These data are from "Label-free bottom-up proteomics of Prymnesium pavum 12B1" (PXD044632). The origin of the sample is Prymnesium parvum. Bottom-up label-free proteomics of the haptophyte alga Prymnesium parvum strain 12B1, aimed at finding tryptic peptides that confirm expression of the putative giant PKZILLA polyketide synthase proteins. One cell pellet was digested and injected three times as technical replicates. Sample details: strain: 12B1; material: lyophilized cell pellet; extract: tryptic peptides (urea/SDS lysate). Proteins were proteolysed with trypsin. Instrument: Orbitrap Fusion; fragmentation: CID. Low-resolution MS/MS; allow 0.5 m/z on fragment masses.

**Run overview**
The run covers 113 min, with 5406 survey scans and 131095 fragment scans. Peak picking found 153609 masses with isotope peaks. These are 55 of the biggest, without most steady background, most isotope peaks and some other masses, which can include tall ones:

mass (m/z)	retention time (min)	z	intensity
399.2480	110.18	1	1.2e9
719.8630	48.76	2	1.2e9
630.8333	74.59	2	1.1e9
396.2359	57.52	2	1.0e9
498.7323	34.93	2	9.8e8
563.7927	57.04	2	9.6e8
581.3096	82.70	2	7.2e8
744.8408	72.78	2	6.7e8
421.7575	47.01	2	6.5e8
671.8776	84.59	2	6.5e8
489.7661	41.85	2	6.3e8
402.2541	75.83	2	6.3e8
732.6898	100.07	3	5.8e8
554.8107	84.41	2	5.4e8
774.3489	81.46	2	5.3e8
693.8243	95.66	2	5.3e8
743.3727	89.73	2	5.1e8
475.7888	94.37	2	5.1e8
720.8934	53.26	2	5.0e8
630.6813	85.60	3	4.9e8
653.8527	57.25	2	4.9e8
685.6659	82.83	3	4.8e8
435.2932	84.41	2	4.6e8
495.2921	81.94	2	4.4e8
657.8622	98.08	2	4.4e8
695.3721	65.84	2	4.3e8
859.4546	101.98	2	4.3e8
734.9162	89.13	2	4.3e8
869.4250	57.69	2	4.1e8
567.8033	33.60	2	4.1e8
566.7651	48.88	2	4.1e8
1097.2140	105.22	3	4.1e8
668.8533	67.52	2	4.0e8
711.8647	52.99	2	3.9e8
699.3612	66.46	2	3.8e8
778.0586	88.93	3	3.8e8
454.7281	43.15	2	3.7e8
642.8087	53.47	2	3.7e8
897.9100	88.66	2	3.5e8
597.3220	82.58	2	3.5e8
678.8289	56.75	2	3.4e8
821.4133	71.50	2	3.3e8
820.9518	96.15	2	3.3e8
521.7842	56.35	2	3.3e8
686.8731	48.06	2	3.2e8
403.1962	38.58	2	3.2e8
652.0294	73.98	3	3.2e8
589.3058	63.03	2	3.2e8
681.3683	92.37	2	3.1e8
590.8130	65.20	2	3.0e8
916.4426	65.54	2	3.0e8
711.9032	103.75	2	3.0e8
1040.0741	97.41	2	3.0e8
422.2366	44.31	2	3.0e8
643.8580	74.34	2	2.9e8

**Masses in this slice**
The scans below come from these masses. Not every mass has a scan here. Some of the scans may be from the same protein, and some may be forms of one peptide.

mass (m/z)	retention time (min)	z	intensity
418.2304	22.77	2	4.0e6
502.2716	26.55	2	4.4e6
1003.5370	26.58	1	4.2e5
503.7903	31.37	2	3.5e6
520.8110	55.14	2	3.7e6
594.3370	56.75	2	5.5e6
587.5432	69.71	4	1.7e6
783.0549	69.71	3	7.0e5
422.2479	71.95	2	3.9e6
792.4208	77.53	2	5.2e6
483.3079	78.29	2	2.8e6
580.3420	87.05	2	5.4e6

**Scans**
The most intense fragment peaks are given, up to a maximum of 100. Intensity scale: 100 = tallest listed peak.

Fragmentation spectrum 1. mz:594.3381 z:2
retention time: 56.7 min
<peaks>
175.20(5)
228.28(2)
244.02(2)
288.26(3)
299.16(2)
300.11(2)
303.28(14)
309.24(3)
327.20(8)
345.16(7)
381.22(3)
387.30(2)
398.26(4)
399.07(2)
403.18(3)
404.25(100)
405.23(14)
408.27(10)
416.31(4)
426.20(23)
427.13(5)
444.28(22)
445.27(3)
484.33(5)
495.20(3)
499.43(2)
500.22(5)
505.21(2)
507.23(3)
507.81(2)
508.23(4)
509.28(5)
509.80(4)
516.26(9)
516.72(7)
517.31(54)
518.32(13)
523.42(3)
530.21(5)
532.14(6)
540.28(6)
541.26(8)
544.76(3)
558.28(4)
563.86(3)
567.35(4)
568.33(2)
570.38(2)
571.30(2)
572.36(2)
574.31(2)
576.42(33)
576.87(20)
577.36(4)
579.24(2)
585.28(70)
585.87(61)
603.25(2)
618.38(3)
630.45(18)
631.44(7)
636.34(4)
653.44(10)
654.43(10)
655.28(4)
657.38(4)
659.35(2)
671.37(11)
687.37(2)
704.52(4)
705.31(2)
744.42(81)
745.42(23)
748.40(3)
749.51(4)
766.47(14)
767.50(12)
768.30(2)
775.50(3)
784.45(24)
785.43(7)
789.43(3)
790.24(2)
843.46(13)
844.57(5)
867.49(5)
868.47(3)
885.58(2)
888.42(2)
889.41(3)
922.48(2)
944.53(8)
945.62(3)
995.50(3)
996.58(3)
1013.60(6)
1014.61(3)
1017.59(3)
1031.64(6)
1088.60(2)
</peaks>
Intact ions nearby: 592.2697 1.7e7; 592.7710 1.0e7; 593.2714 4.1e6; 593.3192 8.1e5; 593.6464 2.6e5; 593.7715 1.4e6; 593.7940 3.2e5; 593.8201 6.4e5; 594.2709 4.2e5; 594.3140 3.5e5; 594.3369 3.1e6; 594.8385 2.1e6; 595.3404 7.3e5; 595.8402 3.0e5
Assigned peaks:
m/z 175.20: y1
m/z 303.28: y2
m/z 327.20: b4-H2O
m/z 345.16: b4
m/z 404.25: y3
m/z 405.23: y3 iso1
m/z 426.20: b5-H2O
m/z 427.13: b5-H2O iso1
m/z 444.28: b5
m/z 445.27: b5 iso1
m/z 516.26: y9^2+
m/z 517.31: y4
m/z 518.32: y4 iso1
m/z 540.28: b6-H2O
m/z 541.26: b6-NH3
m/z 558.28: b6
m/z 585.28: parent-H2O^2+
m/z 630.45: y5
m/z 631.44: y5 iso1
m/z 653.44: b7-H2O
m/z 654.43: b7-NH3
m/z 655.28: b7-NH3 iso1
m/z 671.37: b7
m/z 744.42: y6
m/z 745.42: y6 iso1
m/z 766.47: b8-H2O
m/z 784.45: b8
m/z 785.43: b8 iso1
m/z 843.46: y7
m/z 844.57: y7 iso1
m/z 867.49: b9-H2O
m/z 885.58: b9
m/z 944.53: y8
m/z 945.62: y8 iso1
m/z 995.50: b10-H2O
m/z 1031.64: y9
m/z 1088.60: y10
Best hit: VGSTVNLITQR
Estimated probability: 0.99
Protein: RNA helicase (AB1Y20_016696, A0AB34IAX0)

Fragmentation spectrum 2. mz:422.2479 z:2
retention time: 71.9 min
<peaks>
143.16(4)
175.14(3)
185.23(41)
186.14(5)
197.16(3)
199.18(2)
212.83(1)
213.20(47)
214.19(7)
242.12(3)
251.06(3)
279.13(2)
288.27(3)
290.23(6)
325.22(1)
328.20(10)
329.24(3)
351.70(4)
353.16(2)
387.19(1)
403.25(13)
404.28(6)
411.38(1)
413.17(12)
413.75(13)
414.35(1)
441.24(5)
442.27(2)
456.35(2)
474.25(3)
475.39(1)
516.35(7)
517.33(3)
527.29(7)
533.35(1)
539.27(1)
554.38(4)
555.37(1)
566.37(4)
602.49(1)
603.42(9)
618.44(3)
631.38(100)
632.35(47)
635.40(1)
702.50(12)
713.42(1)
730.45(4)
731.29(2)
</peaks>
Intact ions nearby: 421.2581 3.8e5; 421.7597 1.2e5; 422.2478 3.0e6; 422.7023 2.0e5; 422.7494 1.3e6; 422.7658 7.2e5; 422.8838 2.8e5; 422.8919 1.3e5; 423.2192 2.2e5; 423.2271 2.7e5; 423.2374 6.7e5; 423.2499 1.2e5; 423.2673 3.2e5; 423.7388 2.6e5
Assigned peaks:
m/z 175.14: y1
m/z 185.23: a2
m/z 213.20: b2
m/z 290.23: y2
m/z 328.20: b3
m/z 403.25: y3
m/z 413.17: parent-H2O^2+
m/z 441.24: b4
m/z 442.27: b4 iso1
m/z 516.35: y4
m/z 554.38: b5
m/z 555.37: b5 iso1
m/z 631.38: y5
m/z 632.35: y5 iso1
m/z 730.45: y6
m/z 731.29: y6 iso1
Best hit: LVDLLDR
Estimated probability: 0.80
Alternatives: LVDLDLR (prob. 0.10)
More than one peptide fits the precursor and some of the fragments.
Protein: RNA helicase (AB1Y20_016696, A0AB34IAX0), if the peptide is right

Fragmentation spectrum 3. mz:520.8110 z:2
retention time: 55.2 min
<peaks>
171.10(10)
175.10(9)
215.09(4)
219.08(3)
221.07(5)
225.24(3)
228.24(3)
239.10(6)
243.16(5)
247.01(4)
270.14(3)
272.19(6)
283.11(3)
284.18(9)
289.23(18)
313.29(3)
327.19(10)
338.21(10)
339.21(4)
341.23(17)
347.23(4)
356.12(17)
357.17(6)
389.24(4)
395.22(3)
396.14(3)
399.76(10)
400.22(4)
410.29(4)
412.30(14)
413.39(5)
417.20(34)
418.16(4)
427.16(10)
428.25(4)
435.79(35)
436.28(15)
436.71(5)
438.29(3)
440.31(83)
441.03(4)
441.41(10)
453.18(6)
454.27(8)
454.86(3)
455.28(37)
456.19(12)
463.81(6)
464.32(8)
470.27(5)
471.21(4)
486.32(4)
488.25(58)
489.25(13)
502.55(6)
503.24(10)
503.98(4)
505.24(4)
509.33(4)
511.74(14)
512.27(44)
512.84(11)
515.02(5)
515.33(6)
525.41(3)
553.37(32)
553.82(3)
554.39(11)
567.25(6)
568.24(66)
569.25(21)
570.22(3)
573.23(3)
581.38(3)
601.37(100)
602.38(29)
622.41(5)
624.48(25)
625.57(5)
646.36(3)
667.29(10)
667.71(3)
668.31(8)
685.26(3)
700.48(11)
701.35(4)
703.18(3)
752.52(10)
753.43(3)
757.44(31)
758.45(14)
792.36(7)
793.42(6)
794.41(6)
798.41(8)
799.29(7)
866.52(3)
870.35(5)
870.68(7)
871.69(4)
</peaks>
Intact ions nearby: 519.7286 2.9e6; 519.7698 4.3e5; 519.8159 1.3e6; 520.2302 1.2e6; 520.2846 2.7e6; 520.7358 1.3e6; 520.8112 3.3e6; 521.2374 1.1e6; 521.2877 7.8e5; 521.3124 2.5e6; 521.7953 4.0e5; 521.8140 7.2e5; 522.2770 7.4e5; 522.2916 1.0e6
Assigned peaks:
m/z 171.10: b2
m/z 175.10: y1
m/z 272.19: y2-NH3
m/z 284.18: b3
m/z 289.23: y2
m/z 313.29: a4
m/z 341.23: b4
m/z 400.22: y3-NH3
m/z 412.30: a5
m/z 417.20: y3
m/z 418.16: y3 iso1
m/z 435.79: y8^2+
m/z 440.31: b5
m/z 470.27: y4-H2O
m/z 488.25: y4
m/z 489.25: y4 iso1
m/z 511.74: parent-H2O^2+
m/z 553.37: b6
m/z 601.37: y5
m/z 602.38: y5 iso1
m/z 624.48: b7
m/z 625.57: b7 iso1
m/z 700.48: y6
m/z 701.35: y6 iso1
m/z 752.52: b8
m/z 753.43: b8 iso1
m/z 757.44: y7
m/z 758.45: y7 iso1
m/z 866.52: b9
Best hit: VALGVIAQNR
Estimated probability: 0.99
Protein: Protein kinase domain-containing protein (AB1Y20_006293, A0AB34J465)

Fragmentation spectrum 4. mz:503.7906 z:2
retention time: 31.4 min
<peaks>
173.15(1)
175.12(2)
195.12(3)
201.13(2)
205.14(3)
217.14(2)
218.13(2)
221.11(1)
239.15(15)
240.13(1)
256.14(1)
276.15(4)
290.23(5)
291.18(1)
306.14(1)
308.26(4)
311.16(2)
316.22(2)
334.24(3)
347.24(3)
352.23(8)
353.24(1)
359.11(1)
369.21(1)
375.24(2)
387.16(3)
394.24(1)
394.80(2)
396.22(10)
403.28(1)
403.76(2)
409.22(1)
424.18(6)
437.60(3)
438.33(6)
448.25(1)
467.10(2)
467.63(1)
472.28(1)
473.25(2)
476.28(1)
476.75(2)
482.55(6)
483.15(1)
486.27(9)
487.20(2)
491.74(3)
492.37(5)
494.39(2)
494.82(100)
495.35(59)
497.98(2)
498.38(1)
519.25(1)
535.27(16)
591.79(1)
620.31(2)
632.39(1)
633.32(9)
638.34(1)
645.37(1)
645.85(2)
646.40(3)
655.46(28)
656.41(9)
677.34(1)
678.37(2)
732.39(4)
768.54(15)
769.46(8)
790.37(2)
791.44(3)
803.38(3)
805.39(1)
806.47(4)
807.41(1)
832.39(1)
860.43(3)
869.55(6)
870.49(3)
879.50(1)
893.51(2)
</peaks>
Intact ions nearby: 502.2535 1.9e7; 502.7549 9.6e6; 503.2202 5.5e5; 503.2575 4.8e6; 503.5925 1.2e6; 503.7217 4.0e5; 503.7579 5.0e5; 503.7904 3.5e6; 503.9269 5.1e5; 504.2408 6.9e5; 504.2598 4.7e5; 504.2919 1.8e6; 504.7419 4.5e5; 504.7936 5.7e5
Assigned peaks:
m/z 239.15: b2
m/z 334.24: b3-H2O
m/z 352.23: b3
m/z 353.24: b3 iso1
m/z 494.82: parent-H2O^2+
m/z 655.46: y7
m/z 656.41: y7 iso1
m/z 768.54: y8
m/z 769.46: y8 iso1
m/z 869.55: y9
m/z 870.49: y9 iso1
Best hit: HTIPAALGAR
Estimated probability: 0.99
Protein: RNA helicase (AB1Y20_016696, A0AB34IAX0)

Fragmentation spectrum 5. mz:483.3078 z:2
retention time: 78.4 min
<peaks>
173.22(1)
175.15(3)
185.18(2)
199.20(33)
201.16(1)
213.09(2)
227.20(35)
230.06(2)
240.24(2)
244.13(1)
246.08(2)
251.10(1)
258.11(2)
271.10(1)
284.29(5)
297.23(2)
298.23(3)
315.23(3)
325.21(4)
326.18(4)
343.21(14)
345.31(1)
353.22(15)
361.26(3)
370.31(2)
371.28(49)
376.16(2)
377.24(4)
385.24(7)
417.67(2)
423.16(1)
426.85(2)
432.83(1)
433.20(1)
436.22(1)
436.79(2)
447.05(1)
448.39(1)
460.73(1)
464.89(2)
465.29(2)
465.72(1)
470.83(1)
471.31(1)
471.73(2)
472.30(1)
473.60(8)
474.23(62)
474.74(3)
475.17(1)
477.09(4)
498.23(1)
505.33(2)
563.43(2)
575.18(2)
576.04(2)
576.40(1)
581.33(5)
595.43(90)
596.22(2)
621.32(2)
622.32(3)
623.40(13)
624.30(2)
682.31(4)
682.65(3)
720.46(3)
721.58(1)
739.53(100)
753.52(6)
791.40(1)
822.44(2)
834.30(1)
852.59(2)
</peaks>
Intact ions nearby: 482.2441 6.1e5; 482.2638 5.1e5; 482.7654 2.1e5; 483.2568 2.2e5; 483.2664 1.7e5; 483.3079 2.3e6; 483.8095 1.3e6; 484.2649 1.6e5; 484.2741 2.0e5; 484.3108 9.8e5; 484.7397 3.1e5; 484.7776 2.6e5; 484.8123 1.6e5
Assigned peaks:
m/z 175.15: y1
m/z 199.20: a2
m/z 227.20: b2
m/z 284.29: b3
m/z 298.23: y5^2+
m/z 343.21: a4
m/z 353.22: b4-H2O
m/z 371.28: b4
m/z 385.24: y3
m/z 426.85: y8^2+
m/z 474.23: parent-H2O^2+
m/z 581.33: b6
m/z 595.43: y5
m/z 682.31: y6
m/z 739.53: y7
Best hit: LLGSPLPIR
Estimated probability: 0.99
Protein: RNA helicase (AB1Y20_016696, A0AB34IAX0)

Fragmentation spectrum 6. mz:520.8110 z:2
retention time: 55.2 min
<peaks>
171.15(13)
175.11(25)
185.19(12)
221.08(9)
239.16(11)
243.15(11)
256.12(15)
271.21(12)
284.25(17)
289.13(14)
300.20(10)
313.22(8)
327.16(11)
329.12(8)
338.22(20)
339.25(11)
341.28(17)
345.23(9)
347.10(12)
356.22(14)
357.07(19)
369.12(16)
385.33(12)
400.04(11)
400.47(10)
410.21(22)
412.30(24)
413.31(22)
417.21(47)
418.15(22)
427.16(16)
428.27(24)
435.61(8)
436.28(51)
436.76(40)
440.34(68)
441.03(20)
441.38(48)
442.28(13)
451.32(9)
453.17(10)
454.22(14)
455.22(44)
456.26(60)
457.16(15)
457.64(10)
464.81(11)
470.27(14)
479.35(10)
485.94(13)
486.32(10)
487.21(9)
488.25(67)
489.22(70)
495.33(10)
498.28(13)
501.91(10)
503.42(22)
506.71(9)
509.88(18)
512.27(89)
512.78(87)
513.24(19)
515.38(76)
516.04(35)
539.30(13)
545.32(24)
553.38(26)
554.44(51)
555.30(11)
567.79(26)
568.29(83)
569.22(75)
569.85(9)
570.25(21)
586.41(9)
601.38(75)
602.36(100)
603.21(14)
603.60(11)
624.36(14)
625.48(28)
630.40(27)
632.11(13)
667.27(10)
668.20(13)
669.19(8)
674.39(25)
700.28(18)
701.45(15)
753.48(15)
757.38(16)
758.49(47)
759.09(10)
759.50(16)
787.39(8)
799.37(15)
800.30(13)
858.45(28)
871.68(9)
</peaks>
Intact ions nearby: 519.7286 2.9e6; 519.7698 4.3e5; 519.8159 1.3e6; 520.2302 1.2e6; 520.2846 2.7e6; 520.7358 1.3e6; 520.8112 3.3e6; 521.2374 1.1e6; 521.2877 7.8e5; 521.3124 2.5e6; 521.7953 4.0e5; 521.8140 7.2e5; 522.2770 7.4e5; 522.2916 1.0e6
Same precursor as scan 3 and at about the same time. Shared peaks include that scan's b7, y1, y2, y3, y4, y5, y7 and y8^2+.
Assigned peaks:
m/z 171.15: b2
m/z 175.11: y1
m/z 256.12: a3
m/z 284.25: b3
m/z 289.13: y2
m/z 313.22: a4
m/z 341.28: b4
m/z 417.21: y3
m/z 435.61: y8^2+
m/z 440.34: b5
m/z 470.27: y4-H2O
m/z 488.25: y4
m/z 512.78: parent-NH3^2+
m/z 553.38: b6
m/z 601.38: y5
m/z 624.36: b7
m/z 757.38: y7
Best hit: VALGVIAQNR
Estimated probability: 0.99
Protein: Protein kinase domain-containing protein (AB1Y20_006293, A0AB34J465)

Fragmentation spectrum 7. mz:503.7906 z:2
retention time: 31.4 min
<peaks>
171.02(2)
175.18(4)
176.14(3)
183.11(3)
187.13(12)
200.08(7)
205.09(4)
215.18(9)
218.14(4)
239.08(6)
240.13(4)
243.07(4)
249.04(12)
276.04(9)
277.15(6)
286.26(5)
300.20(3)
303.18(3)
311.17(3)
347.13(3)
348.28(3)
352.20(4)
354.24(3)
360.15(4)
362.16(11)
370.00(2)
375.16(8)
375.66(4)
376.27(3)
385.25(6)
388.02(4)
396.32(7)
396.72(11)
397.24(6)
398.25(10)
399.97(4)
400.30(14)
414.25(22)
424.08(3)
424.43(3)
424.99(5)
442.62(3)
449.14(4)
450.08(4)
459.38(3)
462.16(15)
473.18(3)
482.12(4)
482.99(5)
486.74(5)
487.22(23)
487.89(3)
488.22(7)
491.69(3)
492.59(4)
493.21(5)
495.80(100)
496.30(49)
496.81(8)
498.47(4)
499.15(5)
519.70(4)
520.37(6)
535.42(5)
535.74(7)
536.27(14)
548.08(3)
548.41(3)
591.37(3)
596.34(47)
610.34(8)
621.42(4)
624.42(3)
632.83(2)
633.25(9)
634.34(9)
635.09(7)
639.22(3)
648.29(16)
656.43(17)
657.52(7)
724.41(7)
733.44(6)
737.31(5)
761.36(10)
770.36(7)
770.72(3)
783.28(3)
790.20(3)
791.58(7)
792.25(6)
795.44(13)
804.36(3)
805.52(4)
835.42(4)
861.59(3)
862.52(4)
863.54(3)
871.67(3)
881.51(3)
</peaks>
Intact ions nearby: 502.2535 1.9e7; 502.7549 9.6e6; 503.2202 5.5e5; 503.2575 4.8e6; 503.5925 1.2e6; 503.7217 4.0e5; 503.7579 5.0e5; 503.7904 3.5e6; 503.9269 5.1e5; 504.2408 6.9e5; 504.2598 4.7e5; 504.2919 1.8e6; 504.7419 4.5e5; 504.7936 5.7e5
Assigned peaks:
m/z 175.18: y1
m/z 239.08: b2
m/z 303.18: y3
m/z 352.20: b3
m/z 398.25: y4-H2O
m/z 487.22: y5
m/z 520.37: b5
m/z 591.37: b6
m/z 761.36: b8
Best hit: HTIPAALGAR
Estimated probability: 0.90
Protein: RNA helicase (AB1Y20_016696, A0AB34IAX0)

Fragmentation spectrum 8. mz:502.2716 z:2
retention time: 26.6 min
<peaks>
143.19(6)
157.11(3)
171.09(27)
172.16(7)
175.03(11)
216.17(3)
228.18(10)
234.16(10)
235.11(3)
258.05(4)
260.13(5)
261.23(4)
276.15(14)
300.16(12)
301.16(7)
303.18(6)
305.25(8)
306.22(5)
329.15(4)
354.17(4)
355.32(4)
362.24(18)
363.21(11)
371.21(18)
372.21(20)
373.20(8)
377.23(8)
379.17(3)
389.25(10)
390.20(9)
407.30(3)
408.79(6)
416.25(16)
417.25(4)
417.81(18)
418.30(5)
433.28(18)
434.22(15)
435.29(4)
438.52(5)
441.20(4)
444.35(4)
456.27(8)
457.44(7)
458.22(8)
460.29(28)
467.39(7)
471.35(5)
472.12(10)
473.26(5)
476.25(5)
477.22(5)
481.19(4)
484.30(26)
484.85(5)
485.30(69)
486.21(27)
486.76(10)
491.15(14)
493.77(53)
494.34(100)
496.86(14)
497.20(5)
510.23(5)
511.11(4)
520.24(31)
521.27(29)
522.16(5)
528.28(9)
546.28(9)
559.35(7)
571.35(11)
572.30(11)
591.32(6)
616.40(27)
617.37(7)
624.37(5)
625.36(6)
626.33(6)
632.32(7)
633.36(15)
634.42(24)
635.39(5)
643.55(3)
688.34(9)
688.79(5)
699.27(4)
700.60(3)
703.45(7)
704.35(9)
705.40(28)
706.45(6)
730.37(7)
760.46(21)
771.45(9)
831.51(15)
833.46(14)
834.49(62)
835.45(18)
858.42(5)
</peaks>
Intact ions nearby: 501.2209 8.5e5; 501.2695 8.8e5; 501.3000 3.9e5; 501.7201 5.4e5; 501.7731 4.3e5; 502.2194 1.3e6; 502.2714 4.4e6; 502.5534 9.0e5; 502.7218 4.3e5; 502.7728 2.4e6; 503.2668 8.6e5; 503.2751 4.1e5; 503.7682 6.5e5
Assigned peaks:
m/z 143.19: a2
m/z 171.09: b2
m/z 216.17: y2-H2O
m/z 234.16: y2
m/z 300.16: b3
m/z 305.25: y3
m/z 362.24: y4
m/z 371.21: b4
m/z 416.25: y5-NH3
m/z 433.28: y5
m/z 484.30: b5
m/z 493.77: parent-H2O^2+
m/z 520.24: y6
m/z 571.35: b6
m/z 616.40: y7-NH3
m/z 617.37: y7-NH3 iso1
m/z 624.37: b7-H2O
m/z 633.36: y7
m/z 704.35: y8
m/z 833.46: y9
Best hit: AVEALSAGASK
Estimated probability: 0.99
Protein: Protein kinase domain-containing protein (AB1Y20_006293, A0AB34J465)

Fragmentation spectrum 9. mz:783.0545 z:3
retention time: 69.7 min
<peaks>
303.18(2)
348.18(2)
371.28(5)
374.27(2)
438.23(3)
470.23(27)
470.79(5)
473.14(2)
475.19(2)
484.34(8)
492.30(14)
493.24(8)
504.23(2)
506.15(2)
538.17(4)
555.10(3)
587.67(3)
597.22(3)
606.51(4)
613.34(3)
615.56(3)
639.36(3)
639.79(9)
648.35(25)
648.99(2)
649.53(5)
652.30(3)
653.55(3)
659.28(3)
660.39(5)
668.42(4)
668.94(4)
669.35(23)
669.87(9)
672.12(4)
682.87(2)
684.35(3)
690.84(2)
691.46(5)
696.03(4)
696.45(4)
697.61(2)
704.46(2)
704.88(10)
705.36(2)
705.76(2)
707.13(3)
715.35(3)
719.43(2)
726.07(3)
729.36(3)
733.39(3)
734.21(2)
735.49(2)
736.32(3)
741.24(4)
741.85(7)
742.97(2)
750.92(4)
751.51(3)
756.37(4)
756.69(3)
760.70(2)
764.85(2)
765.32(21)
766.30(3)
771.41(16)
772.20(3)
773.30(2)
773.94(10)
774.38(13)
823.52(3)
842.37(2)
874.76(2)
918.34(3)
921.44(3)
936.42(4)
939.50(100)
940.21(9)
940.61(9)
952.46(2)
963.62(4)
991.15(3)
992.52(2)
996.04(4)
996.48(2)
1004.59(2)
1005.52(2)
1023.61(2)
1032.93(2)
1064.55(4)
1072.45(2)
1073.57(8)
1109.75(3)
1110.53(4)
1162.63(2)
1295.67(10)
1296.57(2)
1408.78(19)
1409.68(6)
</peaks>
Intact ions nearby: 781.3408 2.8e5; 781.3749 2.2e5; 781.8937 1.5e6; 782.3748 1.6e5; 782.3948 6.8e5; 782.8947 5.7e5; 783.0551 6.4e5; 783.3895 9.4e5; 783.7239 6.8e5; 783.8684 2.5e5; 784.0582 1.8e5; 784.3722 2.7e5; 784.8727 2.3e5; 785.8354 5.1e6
Assigned peaks:
m/z 470.23: b5 or y9^2+
m/z 484.34: y4
m/z 639.79: b13-NH3^2+ or b13-H2O^2+
m/z 648.35: b13^2+
m/z 684.35: y6
m/z 704.88: b14^2+
m/z 736.32: b7
m/z 771.41: y7
m/z 842.37: y8
m/z 936.42: b9
m/z 939.50: y9
m/z 996.04: y19^2+
m/z 1023.61: b10
m/z 1110.53: b11
m/z 1295.67: b13
m/z 1296.57: b13 iso1
m/z 1408.78: b14
m/z 1409.68: b14 iso1
Best hit: AADVLEHSLSSQGLPASSIHGDR
Estimated probability: 0.99
Protein: RNA helicase (AB1Y20_016696, A0AB34IAX0)

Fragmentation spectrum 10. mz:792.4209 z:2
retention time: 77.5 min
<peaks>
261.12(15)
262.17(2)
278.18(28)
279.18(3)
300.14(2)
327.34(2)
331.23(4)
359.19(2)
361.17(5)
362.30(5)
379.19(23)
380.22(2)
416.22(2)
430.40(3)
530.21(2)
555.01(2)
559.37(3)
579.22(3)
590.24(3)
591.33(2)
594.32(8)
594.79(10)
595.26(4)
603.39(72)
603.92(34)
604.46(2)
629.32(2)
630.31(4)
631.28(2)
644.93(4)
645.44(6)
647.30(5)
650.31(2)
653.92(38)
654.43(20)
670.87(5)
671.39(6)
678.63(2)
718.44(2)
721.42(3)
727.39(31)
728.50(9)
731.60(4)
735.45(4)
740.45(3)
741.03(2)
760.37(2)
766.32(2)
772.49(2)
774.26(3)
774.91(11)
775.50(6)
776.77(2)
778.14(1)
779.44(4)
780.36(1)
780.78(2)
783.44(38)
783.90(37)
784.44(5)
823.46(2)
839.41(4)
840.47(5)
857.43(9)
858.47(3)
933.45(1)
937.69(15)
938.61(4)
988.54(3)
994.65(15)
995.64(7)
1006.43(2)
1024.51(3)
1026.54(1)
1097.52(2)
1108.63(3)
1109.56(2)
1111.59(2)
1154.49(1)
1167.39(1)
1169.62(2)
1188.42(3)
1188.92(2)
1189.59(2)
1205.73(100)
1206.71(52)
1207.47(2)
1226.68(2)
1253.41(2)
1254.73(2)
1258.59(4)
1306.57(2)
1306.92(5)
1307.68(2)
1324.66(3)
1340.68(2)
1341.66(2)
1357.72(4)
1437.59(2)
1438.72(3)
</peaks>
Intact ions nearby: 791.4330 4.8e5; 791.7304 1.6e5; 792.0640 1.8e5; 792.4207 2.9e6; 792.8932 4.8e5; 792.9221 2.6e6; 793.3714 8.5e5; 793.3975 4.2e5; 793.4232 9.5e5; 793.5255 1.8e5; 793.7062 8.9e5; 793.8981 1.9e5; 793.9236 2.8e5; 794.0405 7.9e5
Assigned peaks:
m/z 261.12: b2-NH3
m/z 278.18: b2
m/z 331.23: y3
m/z 361.17: b3-H2O
m/z 362.30: b3-NH3
m/z 379.19: b3
m/z 380.22: b3 iso1
m/z 430.40: y4
m/z 559.37: y5
m/z 590.24: b5
m/z 603.39: y12^2+
m/z 629.32: b6-H2O
m/z 630.31: b6-NH3
m/z 631.28: b6-NH3 iso1
m/z 647.30: b6
m/z 653.92: y13^2+
m/z 727.39: y7
m/z 728.50: y7 iso1
m/z 735.45: y14^2+
m/z 783.44: parent-H2O^2+
m/z 839.41: b8-H2O
m/z 857.43: b8
m/z 858.47: b8 iso1
m/z 937.69: y9
m/z 938.61: y9 iso1
m/z 994.65: y10
m/z 995.64: y10 iso1
m/z 1108.63: y11
m/z 1109.56: y11 iso1
m/z 1205.73: y12
m/z 1206.71: y12 iso1
m/z 1306.92: y13
m/z 1324.66: b13
Best hit: NYTPNGPIPAEVAIK
Estimated probability: 0.99
Protein: Protein kinase domain-containing protein (AB1Y20_006293, A0AB34J465)

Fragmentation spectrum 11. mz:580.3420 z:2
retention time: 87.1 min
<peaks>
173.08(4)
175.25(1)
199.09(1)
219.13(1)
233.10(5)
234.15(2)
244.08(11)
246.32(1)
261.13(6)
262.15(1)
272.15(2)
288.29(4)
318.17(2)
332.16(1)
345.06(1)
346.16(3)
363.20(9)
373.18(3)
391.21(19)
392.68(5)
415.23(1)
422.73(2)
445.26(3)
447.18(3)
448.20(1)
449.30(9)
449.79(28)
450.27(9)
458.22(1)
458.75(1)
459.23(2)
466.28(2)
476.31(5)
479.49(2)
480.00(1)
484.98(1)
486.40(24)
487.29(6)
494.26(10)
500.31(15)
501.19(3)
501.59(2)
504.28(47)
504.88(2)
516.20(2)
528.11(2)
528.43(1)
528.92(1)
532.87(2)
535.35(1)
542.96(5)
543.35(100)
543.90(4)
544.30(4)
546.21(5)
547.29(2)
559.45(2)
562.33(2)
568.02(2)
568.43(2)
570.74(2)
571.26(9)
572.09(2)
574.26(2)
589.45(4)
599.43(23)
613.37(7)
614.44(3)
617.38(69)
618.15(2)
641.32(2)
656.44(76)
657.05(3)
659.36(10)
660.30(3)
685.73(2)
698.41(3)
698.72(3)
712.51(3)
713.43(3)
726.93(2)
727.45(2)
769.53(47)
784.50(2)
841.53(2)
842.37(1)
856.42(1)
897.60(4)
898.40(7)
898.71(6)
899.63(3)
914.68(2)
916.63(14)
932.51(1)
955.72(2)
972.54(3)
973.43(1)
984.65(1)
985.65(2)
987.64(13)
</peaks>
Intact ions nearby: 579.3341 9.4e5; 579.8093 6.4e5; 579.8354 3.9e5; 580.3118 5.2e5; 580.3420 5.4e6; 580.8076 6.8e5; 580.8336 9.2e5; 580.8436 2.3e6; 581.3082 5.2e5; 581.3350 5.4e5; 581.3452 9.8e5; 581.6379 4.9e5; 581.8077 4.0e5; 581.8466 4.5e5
Assigned peaks:
m/z 173.08: b2
m/z 244.08: b3
m/z 363.20: a4
m/z 373.18: b4-H2O
m/z 391.21: b4
m/z 449.79: y8-H2O^2+
m/z 476.31: a5
m/z 494.26: y9^2+
m/z 504.28: b5
m/z 543.35: y5
m/z 571.26: parent-H2O^2+
m/z 599.43: b6-H2O
m/z 617.38: b6
m/z 656.44: y6
m/z 769.53: y7
m/z 914.68: b9
m/z 916.63: y8
m/z 987.64: y9
Best hit: TAAFLLPTVAR
Estimated probability: 0.99
Protein: RNA helicase (AB1Y20_016696, A0AB34IAX0)

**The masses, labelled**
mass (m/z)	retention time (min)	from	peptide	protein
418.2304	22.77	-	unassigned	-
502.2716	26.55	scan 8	AVEALSAGASK	Protein kinase domain-containing protein (A0AB34J465)
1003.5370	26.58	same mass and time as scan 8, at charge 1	AVEALSAGASK	Protein kinase domain-containing protein (A0AB34J465)
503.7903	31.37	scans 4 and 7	HTIPAALGAR	RNA helicase (A0AB34IAX0)
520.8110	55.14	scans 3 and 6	VALGVIAQNR	Protein kinase domain-containing protein (A0AB34J465)
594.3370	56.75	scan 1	VGSTVNLITQR	RNA helicase (A0AB34IAX0)
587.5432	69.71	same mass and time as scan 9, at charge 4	AADVLEHSLSSQGLPASSIHGDR	RNA helicase (A0AB34IAX0)
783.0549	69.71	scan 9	AADVLEHSLSSQGLPASSIHGDR	RNA helicase (A0AB34IAX0)
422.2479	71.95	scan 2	LVDLLDR (uncertain)	RNA helicase (A0AB34IAX0), if the peptide is right
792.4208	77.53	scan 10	NYTPNGPIPAEVAIK	Protein kinase domain-containing protein (A0AB34J465)
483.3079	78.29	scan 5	LLGSPLPIR	RNA helicase (A0AB34IAX0)
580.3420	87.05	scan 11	TAAFLLPTVAR	RNA helicase (A0AB34IAX0)

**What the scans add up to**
- Scans 1, 4, 5, 7, 9 and 11: 5 peptides of RNA helicase (AB1Y20_016696, A0AB34IAX0). These scans cover residues 330-339, 352-371, 519-529 and 562-584 of its 767 residues. Scan 2 may belong here too.
- Scans 3, 6, 8 and 10: 3 peptides of Protein kinase domain-containing protein (AB1Y20_006293, A0AB34J465). These scans cover residues 44-58, 278-287 and 291-301 of its 301 residues.